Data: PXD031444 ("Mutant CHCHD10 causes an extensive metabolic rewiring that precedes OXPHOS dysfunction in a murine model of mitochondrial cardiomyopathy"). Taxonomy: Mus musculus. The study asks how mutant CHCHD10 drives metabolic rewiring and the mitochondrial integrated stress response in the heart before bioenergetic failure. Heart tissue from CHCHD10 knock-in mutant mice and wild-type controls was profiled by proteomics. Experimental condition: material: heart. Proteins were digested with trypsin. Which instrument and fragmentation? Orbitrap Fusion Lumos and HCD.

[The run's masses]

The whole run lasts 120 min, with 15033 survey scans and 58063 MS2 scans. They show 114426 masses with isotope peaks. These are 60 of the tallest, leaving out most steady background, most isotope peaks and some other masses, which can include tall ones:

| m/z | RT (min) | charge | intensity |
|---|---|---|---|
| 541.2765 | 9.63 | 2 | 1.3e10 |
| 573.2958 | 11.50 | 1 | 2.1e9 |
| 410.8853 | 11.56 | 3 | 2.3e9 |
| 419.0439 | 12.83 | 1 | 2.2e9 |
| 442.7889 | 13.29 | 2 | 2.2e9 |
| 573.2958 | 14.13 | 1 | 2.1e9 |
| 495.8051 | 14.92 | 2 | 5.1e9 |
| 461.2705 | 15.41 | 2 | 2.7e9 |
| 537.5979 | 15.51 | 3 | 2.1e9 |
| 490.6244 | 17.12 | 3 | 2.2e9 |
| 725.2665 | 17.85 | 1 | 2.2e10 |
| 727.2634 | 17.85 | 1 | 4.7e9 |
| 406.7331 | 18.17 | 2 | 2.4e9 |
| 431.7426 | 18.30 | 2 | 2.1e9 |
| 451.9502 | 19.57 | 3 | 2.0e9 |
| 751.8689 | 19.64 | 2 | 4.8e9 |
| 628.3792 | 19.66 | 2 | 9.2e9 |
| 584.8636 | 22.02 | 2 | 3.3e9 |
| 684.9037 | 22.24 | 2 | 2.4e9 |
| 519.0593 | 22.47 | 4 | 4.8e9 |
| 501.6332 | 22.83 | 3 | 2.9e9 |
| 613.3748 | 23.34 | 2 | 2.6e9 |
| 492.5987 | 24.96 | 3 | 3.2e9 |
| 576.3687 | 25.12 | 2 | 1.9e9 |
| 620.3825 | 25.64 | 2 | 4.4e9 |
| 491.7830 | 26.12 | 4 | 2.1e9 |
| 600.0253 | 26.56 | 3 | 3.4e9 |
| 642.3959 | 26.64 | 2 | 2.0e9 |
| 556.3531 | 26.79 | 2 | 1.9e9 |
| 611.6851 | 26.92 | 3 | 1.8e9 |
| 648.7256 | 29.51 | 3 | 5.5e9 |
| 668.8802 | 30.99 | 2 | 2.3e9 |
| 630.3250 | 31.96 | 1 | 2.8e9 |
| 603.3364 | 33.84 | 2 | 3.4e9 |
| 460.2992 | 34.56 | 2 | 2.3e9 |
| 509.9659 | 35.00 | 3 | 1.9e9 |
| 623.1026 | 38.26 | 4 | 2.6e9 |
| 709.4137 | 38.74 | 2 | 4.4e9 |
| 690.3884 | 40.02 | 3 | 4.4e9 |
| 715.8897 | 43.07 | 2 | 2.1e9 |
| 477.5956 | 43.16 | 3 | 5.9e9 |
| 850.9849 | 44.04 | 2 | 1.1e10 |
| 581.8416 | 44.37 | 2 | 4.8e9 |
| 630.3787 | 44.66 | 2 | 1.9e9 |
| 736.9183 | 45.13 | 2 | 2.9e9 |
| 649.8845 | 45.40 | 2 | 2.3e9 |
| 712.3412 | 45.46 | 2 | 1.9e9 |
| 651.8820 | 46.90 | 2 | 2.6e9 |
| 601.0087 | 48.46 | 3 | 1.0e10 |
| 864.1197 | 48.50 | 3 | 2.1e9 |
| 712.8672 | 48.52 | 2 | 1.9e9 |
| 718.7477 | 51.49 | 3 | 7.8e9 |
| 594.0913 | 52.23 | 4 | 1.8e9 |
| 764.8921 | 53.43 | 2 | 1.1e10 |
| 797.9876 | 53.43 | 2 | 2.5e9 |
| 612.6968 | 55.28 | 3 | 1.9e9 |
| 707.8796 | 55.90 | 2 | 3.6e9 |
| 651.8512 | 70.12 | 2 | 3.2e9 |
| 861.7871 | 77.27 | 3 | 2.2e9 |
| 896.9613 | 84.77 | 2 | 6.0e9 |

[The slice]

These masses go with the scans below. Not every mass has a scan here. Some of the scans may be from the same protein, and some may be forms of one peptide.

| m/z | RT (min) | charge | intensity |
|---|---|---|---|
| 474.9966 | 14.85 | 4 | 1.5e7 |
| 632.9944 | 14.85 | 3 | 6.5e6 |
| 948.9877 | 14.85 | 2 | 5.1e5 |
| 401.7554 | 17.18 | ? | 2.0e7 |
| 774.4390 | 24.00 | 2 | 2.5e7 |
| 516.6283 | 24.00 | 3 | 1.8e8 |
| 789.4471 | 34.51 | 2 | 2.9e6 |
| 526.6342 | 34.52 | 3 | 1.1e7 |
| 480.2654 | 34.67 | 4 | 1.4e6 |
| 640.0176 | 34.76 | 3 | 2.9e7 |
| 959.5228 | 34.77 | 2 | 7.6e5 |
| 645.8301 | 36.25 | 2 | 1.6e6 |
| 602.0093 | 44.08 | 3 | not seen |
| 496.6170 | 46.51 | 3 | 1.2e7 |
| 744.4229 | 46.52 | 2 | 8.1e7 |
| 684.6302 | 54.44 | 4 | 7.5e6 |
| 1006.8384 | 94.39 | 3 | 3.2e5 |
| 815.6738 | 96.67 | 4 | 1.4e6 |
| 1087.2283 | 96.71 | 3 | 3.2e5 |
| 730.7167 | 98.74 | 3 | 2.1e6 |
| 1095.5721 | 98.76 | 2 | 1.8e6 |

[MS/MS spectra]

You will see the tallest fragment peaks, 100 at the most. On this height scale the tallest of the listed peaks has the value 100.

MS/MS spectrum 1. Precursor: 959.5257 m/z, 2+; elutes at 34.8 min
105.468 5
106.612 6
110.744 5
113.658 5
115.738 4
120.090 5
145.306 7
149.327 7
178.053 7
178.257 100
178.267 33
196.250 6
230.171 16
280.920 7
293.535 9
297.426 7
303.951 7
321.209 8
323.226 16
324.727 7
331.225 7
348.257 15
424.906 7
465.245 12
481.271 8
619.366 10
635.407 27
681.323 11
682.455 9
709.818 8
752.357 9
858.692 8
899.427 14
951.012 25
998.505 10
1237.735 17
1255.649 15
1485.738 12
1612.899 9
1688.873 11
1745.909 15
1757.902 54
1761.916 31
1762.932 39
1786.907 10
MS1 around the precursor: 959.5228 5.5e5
Interpretation: (tmtpro)-C(cam)SEAFVREPSK(tmtpro)
Certainty: firm
Also possible: nothing close
Protein: Carnitine O-palmitoyltransferase 2, mitochondrial (Cpt2, P52825)
Assignments:
635.41	y3
1237.74	y8
619.37	y8++
465.25	b1
681.32	b3
752.36	b4
899.43	b5
998.51	b6
951.01	prec-NH3++

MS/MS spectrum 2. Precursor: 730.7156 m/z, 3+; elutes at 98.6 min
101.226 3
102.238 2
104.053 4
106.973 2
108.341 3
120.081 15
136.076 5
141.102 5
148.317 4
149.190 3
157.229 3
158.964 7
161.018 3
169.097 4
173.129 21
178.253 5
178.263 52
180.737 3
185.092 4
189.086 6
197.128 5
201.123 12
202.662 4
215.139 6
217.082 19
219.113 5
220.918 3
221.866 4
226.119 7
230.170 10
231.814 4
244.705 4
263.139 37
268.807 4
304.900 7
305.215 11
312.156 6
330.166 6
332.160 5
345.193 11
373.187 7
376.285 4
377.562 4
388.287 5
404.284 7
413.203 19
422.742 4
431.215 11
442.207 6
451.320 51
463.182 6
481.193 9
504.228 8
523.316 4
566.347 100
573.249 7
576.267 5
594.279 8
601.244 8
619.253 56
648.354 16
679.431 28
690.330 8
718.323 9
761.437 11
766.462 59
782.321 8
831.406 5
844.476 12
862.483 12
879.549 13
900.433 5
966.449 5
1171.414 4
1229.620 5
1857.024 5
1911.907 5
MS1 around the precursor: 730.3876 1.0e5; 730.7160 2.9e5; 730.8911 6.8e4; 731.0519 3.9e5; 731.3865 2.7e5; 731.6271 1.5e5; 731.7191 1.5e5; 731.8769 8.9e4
Interpretation: TDITYPAGFMDVISIDK(tmtpro)
Certainty: firm
Also possible: nothing close
Protein: Small ribosomal subunit protein eS4 (Rps4x, P62702)
Assignments:
451.32	y1
566.35	y2
679.43	y3
766.46	y4
879.55	y5
217.08	b2
330.17	b3
431.22	b4
594.28	b5
966.45	b9
312.16	b3-H2O
413.20	b4-H2O
576.27	b5-H2O
189.09	a2
141.10	internal PA-CO
169.10	internal PA
173.13	internal IS-CO
197.13	internal IT-H2O
201.12	internal IS
215.14	internal IT
226.12	internal PAG
332.16	internal YPA
373.19	internal PAGF
504.23	internal PAGFM
619.25	internal PAGFMD
104.05	imm M
120.08	imm F
136.08	imm Y
305.22	intact tag

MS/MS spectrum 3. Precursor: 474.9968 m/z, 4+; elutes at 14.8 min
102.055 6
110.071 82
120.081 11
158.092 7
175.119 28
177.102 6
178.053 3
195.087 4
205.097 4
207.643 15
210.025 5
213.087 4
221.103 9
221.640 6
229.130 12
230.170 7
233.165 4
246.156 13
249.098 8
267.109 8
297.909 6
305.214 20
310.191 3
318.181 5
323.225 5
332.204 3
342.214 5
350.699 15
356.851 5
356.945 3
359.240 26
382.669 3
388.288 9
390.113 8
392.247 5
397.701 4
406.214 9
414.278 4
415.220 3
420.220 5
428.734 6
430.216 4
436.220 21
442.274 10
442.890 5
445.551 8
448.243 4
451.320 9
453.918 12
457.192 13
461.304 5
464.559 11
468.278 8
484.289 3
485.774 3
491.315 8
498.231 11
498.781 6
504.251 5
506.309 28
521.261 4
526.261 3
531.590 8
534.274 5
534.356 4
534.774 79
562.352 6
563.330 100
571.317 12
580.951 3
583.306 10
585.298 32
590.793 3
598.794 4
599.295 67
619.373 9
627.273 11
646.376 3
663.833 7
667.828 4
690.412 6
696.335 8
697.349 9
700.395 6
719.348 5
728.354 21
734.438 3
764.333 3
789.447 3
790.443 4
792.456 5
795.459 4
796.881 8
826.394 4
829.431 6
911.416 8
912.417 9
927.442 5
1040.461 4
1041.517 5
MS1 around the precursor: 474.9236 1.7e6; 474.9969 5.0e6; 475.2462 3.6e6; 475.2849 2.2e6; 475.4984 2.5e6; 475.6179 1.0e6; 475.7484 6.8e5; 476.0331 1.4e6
Interpretation: (tmtpro)-HEERPDEHGFIAR
Certainty: firm
Also possible: nothing close
Protein: Heat shock protein beta-6 (Hspb6, Q5EBG6)
Assignments:
175.12	y1
246.16	y2
359.24	y3
506.31	y4
563.33	y5
700.40	y6
350.70	y6++
829.43	y7
415.22	y7++
1041.52	y9
521.26	y9++
663.83	y11++
442.89	y11+++
728.35	y12++
442.27	b1
221.64	b1++
571.32	b2
428.73	b4++
534.77	b6++
356.85	b6+++
599.30	b7++
667.83	b8++
445.55	b8+++
696.34	b9++
464.56	b9+++
158.09	y1-NH3
229.13	y2-NH3
342.21	y3-NH3
406.21	y7-H2O++
719.35	y12-H2O++
420.22	b4-NH3++
526.26	b6-NH3++
414.28	a1
177.10	internal GF-CO
195.09	internal HG
205.10	internal GF
213.09	internal PD
249.10	internal EH-H2O
267.11	internal EH
318.18	internal GFI
498.23	internal ERPD
102.06	imm E
110.07	imm H
120.08	imm F
305.21	intact tag

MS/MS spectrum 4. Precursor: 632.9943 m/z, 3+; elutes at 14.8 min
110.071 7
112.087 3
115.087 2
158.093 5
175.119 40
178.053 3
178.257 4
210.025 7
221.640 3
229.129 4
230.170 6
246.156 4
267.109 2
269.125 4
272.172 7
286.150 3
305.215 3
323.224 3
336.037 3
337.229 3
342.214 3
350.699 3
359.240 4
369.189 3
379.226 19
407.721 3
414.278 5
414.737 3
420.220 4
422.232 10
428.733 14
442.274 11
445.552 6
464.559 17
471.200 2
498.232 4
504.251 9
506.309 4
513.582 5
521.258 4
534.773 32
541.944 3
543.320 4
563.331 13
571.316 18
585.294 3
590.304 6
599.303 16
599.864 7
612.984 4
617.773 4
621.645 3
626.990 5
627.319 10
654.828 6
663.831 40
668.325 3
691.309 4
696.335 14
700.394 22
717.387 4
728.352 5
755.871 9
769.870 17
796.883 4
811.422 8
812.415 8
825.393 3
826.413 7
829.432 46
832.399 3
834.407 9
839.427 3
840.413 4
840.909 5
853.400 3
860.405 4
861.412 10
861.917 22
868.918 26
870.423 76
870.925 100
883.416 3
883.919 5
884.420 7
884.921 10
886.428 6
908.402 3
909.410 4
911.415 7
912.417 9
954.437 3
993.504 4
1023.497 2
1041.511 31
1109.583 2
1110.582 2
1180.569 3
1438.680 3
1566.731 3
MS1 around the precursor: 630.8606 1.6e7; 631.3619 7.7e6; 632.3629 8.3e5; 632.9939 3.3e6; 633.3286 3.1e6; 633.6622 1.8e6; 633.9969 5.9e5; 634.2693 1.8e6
The same neutral mass as scan 3, in a different charge state and at about the same time. Recurring here: that scan's y5, y6, y6++, y7, y9, y9++, y11++ and y12++.
Interpretation: (tmtpro)-HEERPDEHGFIAR
Certainty: firm
Also possible: nothing close
Protein: Heat shock protein beta-6 (Hspb6, Q5EBG6)
Assignments:
175.12	y1
246.16	y2
359.24	y3
506.31	y4
563.33	y5
700.39	y6
350.70	y6++
829.43	y7
1041.51	y9
521.26	y9++
663.83	y11++
728.35	y12++
442.27	b1
221.64	b1++
571.32	b2
428.73	b4++
534.77	b6++
696.34	b9++
769.87	b10++
826.41	b11++
158.09	y1-NH3
229.13	y2-NH3
342.21	y3-NH3
811.42	y7-H2O
1023.50	y9-H2O
590.30	y10-H2O++
654.83	y11-H2O++
1438.68	y12-NH3
839.43	b4-NH3
420.22	b4-NH3++
414.28	a1
543.32	a2
626.99	prec-H2O+++
627.32	prec-NH3+++
267.11	internal EH
286.15	internal ER
369.19	internal RPD
471.20	internal EHGF
498.23	internal ERPD
110.07	imm H
112.09	imm R-NH3
305.22	intact tag

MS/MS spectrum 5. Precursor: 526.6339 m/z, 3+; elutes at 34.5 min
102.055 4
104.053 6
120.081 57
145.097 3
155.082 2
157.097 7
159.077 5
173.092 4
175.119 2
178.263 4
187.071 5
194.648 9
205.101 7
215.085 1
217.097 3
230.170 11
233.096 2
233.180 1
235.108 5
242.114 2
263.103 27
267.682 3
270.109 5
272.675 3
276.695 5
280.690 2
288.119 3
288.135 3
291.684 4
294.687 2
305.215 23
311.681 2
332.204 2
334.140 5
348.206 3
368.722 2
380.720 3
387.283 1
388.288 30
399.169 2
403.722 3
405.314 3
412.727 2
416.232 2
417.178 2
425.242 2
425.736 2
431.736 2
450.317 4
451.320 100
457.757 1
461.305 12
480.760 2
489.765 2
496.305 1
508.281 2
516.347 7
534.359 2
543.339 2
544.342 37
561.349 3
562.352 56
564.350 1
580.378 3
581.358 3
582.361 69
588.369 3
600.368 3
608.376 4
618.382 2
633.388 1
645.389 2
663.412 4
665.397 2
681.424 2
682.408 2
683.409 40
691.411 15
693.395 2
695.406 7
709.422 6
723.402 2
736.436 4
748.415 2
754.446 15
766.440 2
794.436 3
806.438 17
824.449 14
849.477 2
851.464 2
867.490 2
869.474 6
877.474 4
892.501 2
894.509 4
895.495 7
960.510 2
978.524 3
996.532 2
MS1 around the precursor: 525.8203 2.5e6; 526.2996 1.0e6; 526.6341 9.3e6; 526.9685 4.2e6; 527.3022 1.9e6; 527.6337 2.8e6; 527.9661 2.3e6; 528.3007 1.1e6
Interpretation: EK(tmtpro)FDATMK(tmtpro)
Certainty: firm
Also possible: nothing close
Protein: Carnitine O-palmitoyltransferase 2, mitochondrial (Cpt2, P52825)
Assignments:
451.32	y1
582.36	y2
291.68	y2++
683.41	y3
754.45	y4
869.47	y5
562.35	b2
709.42	b3
824.45	b4
412.73	b4++
996.53	b6
564.35	y2-H2O
665.40	y3-H2O
736.44	y4-H2O
368.72	y4-H2O++
851.46	y5-H2O
544.34	b2-H2O
272.68	b2-H2O++
691.41	b3-H2O
806.44	b4-H2O
403.72	b4-H2O++
877.47	b5-H2O
978.52	b6-H2O
489.77	b6-H2O++
102.06	a1
534.36	a2
681.42	a3
145.10	internal AT-CO
155.08	internal AT-H2O
159.08	internal DA-CO
173.09	internal AT
187.07	internal DA
205.10	internal TM-CO
215.09	internal TM-H2O
233.10	internal TM
235.11	internal FD-CO
263.10	internal FD
270.11	internal DAT-H2O
288.12	internal DAT
334.14	internal FDA
580.38	internal K(tmtpro)F
695.41	internal K(tmtpro)FD
766.44	internal K(tmtpro)FDA
104.05	imm M
120.08	imm F
305.22	intact tag

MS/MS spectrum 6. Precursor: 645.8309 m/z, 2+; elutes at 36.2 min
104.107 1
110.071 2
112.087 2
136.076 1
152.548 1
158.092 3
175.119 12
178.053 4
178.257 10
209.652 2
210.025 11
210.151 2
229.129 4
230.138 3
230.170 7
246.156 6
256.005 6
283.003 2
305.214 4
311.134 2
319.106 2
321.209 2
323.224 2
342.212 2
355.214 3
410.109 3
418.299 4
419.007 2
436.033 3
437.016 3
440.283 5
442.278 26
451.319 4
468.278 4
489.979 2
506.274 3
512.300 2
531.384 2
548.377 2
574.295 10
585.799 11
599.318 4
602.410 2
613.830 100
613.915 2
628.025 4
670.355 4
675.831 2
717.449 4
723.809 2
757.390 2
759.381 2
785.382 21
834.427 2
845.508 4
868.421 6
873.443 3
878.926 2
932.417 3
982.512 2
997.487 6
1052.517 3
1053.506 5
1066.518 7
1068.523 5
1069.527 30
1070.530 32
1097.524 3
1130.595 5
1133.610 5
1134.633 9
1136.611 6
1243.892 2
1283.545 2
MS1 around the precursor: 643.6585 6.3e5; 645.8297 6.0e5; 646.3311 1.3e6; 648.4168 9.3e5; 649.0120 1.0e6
Interpretation: (tmtpro)-YMADM(ox)IAR
Certainty: firm
Also possible: nothing close
Protein: Carboxymethylenebutenolidase homolog (Cmbl, Q8R1G2)
Assignments:
175.12	y1
246.16	y2
506.27	y4
468.28	b1
599.32	b2
670.36	b3
785.38	b4
932.42	b5
158.09	y1-NH3
229.13	y2-NH3
342.21	y3-NH3
442.28	y4-CH4SO
759.38	y7-CH4SO
868.42	b5-CH4SO
440.28	a1
757.39	a4
613.83	prec-CH4SO++
112.09	imm R-NH3
136.08	imm Y
305.21	intact tag
Further peaks fit a co-eluting peptide: (tmtpro)-LLADQAEAR/2 at m/z 645.87, with b2 531.38, y5 574.30, b4 717.45, b5 845.51, y8 873.44

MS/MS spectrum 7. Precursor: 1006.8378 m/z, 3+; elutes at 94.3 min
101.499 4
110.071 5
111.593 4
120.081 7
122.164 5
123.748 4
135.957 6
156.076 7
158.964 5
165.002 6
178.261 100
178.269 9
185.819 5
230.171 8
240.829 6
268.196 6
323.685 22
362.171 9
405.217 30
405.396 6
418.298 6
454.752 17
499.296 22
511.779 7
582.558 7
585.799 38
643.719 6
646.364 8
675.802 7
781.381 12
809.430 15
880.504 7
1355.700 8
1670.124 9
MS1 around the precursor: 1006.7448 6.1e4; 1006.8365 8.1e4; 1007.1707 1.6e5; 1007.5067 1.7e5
Interpretation: (tmtpro)-GHFYVFDVLDQDGNIVNPSEIQAH
Certainty: good
Also possible: nothing close
Protein: Carnitine O-palmitoyltransferase 2, mitochondrial (Cpt2, P52825)
Assignments:
156.08	y1
781.38	y7
499.30	b2
646.36	b3
323.69	b3++
809.43	b4
405.22	b4++
454.75	b5++
585.80	b7++
362.17	internal VFD
110.07	imm H
120.08	imm F

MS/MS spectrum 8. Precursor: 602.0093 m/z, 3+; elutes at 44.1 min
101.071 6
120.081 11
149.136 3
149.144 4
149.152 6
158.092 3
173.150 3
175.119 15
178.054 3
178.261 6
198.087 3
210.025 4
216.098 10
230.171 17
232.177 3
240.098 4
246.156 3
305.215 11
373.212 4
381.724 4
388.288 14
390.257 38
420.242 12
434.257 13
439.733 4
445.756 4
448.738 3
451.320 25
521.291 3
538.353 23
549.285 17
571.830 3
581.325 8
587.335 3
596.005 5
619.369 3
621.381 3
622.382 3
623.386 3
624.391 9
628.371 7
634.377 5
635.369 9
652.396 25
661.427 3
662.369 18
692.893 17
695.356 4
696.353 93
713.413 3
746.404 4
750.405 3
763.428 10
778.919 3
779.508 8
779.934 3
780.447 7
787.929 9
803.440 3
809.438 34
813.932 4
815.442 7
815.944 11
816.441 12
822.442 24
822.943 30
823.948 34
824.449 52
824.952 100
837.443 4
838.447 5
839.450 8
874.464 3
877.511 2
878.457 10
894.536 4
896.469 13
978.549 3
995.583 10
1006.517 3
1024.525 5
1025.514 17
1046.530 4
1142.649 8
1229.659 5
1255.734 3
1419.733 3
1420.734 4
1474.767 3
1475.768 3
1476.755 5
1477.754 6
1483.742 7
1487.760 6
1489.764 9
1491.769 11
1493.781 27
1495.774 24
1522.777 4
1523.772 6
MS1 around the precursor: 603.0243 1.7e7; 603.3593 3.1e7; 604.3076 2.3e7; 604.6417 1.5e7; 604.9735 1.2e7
Interpretation: (tmtpro)-DELFTDTK(tmtpro)AR
Certainty: firm
Also possible: nothing close
Protein: Carnitine O-palmitoyltransferase 2, mitochondrial (Cpt2, P52825)
Assignments:
175.12	y1
246.16	y2
779.51	y4
390.26	y4++
894.54	y5
995.58	y6
1142.65	y7
571.83	y7++
1255.73	y8
628.37	y8++
692.89	y9++
420.24	b1
549.29	b2
662.37	b3
809.44	b4
1025.51	b6
779.93	b8++
158.09	y1-NH3
661.43	y3-NH3
877.51	y5-NH3
978.55	y6-NH3
619.37	y8-H2O++
521.29	a2
634.38	a3
596.01	prec-H2O+++
120.08	imm F
305.22	intact tag
Further peaks fit a co-eluting peptide: (tmtpro)-EFDISQQNSK(tmtpro)/3 at m/z 602.00, with y1 451.32, y2 538.35, b2 581.33, y3 652.40, b3 696.35, b5 896.47, b6 1024.53

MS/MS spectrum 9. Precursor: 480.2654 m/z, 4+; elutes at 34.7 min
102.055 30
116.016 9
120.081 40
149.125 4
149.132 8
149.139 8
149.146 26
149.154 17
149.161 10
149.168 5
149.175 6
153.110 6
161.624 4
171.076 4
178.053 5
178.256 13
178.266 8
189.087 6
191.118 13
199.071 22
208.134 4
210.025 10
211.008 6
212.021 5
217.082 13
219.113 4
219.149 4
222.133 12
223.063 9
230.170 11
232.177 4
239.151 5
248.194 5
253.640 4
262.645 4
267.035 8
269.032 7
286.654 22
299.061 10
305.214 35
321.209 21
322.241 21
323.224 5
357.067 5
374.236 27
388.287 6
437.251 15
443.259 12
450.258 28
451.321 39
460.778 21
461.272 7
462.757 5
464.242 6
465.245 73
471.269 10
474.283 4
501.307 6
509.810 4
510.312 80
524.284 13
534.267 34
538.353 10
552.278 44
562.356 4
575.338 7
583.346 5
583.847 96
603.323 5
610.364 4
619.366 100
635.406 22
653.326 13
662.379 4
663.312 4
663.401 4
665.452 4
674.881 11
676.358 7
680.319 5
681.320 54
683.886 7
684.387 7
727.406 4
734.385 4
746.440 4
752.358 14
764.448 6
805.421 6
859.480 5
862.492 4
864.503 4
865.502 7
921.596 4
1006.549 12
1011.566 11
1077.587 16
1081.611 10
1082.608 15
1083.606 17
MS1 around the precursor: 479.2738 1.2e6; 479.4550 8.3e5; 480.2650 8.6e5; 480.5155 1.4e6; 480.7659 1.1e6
The same neutral mass as scan 1, in a different charge state and at about the same time. The peaks in common include that scan's b1, b3, b4, y3 and y8++.
Interpretation: (tmtpro)-C(cam)SEAFVREPSK(tmtpro)
Certainty: firm
Also possible: nothing close
Protein: Carnitine O-palmitoyltransferase 2, mitochondrial (Cpt2, P52825)
Assignments:
451.32	y1
538.35	y2
635.41	y3
764.45	y4
460.78	y5++
510.31	y6++
583.85	y7++
619.37	y8++
683.89	y9++
727.41	y10++
465.25	b1
552.28	b2
681.32	b3
752.36	b4
746.44	y4-H2O
501.31	y6-H2O++
575.34	y7-NH3++
610.36	y8-H2O++
674.88	y9-H2O++
534.27	b2-H2O
663.31	b3-H2O
437.25	a1
524.28	a2
653.33	a3
189.09	internal SE-CO
191.12	internal AF-CO
199.07	internal SE-H2O
217.08	internal SE
219.11	internal AF
474.28	internal AFVR
102.06	imm E
120.08	imm F
305.21	intact tag
684.39	y9++ isotope

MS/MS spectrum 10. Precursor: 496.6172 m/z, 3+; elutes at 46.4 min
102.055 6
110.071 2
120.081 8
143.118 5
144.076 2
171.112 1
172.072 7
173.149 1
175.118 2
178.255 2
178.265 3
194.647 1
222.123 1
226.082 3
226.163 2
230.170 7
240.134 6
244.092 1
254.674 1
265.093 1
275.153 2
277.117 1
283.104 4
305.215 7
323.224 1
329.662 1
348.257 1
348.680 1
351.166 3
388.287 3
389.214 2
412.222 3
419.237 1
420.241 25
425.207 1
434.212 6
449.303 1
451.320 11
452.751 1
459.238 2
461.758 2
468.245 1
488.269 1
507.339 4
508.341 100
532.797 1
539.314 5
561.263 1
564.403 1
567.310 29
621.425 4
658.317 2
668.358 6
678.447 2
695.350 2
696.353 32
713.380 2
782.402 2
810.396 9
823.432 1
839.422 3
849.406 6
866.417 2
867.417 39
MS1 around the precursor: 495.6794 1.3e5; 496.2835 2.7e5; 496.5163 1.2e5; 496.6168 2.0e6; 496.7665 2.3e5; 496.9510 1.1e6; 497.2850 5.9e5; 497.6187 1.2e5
Interpretation: (tmtpro)-DFENGIGK(tmtpro)
Certainty: firm
Also possible: nothing close
Protein: Carnitine O-palmitoyltransferase 2, mitochondrial (Cpt2, P52825)
Assignments:
451.32	y1
226.16	y1++
508.34	y2
254.67	y2++
621.43	y3
678.45	y4
420.24	b1
567.31	b2
696.35	b3
810.40	b4
867.42	b5
849.41	b5-H2O
539.31	a2
668.36	a3
782.40	a4
839.42	a5
143.12	internal GI-CO
144.08	internal NG-CO
171.11	internal GI
172.07	internal NG
226.08	internal EN-H2O
244.09	internal EN
277.12	internal FE
102.06	imm E
120.08	imm F
305.22	intact tag

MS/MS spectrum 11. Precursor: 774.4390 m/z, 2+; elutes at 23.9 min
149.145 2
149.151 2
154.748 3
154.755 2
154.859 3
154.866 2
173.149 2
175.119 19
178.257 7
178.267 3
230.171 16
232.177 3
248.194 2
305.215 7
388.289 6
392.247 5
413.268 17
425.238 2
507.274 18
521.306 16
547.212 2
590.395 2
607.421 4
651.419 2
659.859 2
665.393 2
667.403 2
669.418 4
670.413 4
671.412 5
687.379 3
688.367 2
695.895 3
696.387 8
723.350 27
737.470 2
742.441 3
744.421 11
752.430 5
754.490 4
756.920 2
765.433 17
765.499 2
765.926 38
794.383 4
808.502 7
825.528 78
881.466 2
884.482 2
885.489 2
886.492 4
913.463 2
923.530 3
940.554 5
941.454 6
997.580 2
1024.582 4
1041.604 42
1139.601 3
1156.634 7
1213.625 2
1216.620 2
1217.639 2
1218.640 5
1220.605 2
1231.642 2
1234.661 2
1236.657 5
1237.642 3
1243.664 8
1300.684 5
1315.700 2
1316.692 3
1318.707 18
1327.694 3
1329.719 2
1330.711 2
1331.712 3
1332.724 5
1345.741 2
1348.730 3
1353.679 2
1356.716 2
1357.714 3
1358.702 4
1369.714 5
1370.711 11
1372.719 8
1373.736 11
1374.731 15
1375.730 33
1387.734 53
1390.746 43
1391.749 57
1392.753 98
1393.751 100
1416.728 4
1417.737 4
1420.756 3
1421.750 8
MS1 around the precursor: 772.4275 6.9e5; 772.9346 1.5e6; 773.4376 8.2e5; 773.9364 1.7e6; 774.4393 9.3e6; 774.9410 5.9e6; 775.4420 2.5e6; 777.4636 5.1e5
Interpretation: (tmtpro)-SDTDAFK(tmtpro)R
Certainty: firm
Also possible: nothing close
Protein: Carnitine O-palmitoyltransferase 2, mitochondrial (Cpt2, P52825)
Assignments:
175.12	y1
607.42	y2
754.49	y3
825.53	y4
413.27	y4++
940.55	y5
1041.60	y6
521.31	y6++
1156.63	y7
392.25	b1
507.27	b2
723.35	b4
794.38	b5
941.45	b6
687.38	b7++
590.40	y2-NH3
737.47	y3-NH3
808.50	y4-NH3
923.53	y5-NH3
1024.58	y6-NH3
1139.60	y7-NH3
913.46	a6
765.43	prec-H2O++
765.93	prec-NH3++
651.42	internal AFK(tmtpro)
305.22	intact tag

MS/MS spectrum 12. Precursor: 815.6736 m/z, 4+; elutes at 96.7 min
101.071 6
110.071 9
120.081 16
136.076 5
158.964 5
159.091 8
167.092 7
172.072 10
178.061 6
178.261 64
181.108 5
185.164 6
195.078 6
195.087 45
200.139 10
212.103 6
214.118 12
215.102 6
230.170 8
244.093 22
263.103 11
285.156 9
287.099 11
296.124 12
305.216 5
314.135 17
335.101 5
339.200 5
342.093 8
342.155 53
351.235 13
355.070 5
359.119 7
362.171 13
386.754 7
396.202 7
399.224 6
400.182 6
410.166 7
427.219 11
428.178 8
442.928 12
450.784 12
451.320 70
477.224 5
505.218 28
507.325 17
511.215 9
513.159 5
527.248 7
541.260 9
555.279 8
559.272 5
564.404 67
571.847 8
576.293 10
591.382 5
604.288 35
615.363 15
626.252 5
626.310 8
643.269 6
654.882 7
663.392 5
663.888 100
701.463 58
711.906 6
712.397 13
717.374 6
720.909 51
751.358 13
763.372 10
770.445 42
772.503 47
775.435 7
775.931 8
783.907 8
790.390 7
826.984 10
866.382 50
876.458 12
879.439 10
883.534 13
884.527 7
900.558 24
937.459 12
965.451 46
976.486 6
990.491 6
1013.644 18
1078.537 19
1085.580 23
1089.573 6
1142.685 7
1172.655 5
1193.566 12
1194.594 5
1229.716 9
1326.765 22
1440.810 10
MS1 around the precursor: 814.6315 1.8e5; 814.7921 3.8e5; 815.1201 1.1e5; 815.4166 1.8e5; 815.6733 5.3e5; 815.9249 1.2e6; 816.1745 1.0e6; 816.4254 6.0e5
Interpretation: GHFYVFDVLDQDGNIVNPSEIQAHLK(tmtpro)
Certainty: firm
Also possible: nothing close
Protein: Carnitine O-palmitoyltransferase 2, mitochondrial (Cpt2, P52825)
Assignments:
451.32	y1
564.40	y2
701.46	y3
351.24	y3++
772.50	y4
386.75	y4++
900.56	y5
450.78	y5++
1013.64	y6
507.33	y6++
1142.69	y7
571.85	y7++
1229.72	y8
615.36	y8++
1326.77	y9
663.89	y9++
442.93	y9+++
1440.81	y10
720.91	y10++
770.45	y11++
826.98	y12++
195.09	b2
342.16	b3
505.22	b4
604.29	b5
751.36	b6
866.38	b7
965.45	b8
1078.54	b9
1193.57	b10
883.53	y5-NH3
654.88	y9-H2O++
711.91	y10-H2O++
712.40	y10-NH3++
167.09	a2
477.22	a4
576.29	a5
937.46	a8
172.07	internal GN
212.10	internal NP
214.12	internal VN
215.10	internal DV
244.09	internal DQ
263.10	internal FD
285.16	internal GNI
287.10	internal DGN
296.12	internal PSE-H2O
314.14	internal PSE
359.12	internal DQD
362.17	internal VFD
400.18	internal DGNI
427.22	internal PSEI
428.18	internal NPSE
555.28	internal PSEIQ
626.31	internal PSEIQA
101.07	imm Q
110.07	imm H
120.08	imm F
136.08	imm Y
305.22	intact tag

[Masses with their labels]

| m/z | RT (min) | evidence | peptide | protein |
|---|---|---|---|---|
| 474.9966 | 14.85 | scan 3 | (tmtpro)-HEERPDEHGFIAR | Hspb6 |
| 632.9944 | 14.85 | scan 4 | (tmtpro)-HEERPDEHGFIAR | Hspb6 |
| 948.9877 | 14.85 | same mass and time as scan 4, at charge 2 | (tmtpro)-HEERPDEHGFIAR | Hspb6 |
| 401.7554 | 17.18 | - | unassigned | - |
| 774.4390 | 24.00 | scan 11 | (tmtpro)-SDTDAFK(tmtpro)R | Cpt2 |
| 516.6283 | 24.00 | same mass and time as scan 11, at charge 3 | (tmtpro)-SDTDAFK(tmtpro)R | Cpt2 |
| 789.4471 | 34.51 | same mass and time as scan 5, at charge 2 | EK(tmtpro)FDATMK(tmtpro) | Cpt2 |
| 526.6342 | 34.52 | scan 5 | EK(tmtpro)FDATMK(tmtpro) | Cpt2 |
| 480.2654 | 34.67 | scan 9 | (tmtpro)-C(cam)SEAFVREPSK(tmtpro) | Cpt2 |
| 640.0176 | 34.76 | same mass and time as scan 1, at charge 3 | (tmtpro)-C(cam)SEAFVREPSK(tmtpro) | Cpt2 |
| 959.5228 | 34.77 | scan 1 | (tmtpro)-C(cam)SEAFVREPSK(tmtpro) | Cpt2 |
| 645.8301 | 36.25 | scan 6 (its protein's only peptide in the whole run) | (tmtpro)-YMADM(ox)IAR | Cmbl (rests on one peptide) |
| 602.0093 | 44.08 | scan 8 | (tmtpro)-DELFTDTK(tmtpro)AR | Cpt2 |
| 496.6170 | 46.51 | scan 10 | (tmtpro)-DFENGIGK(tmtpro) | Cpt2 |
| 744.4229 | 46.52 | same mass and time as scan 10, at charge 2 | (tmtpro)-DFENGIGK(tmtpro) | Cpt2 |
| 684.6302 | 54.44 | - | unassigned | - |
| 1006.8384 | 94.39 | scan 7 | (tmtpro)-GHFYVFDVLDQDGNIVNPSEIQAH | Cpt2 |
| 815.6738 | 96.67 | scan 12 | GHFYVFDVLDQDGNIVNPSEIQAHLK(tmtpro) | Cpt2 |
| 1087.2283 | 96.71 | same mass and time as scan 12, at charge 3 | GHFYVFDVLDQDGNIVNPSEIQAHLK(tmtpro) | Cpt2 |
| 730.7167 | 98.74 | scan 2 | TDITYPAGFMDVISIDK(tmtpro) | Rps4x |
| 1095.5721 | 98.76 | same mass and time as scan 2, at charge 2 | TDITYPAGFMDVISIDK(tmtpro) | Rps4x |

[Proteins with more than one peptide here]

- Scans 1, 5, 7, 8, 9, 10, 11 and 12: 7 peptides of Carnitine O-palmitoyltransferase 2, mitochondrial (Cpt2, P52825). These scans cover residues 86-93, 183-190, 232-241, 249-274, 432-439 and 512-522 of its 658 residues.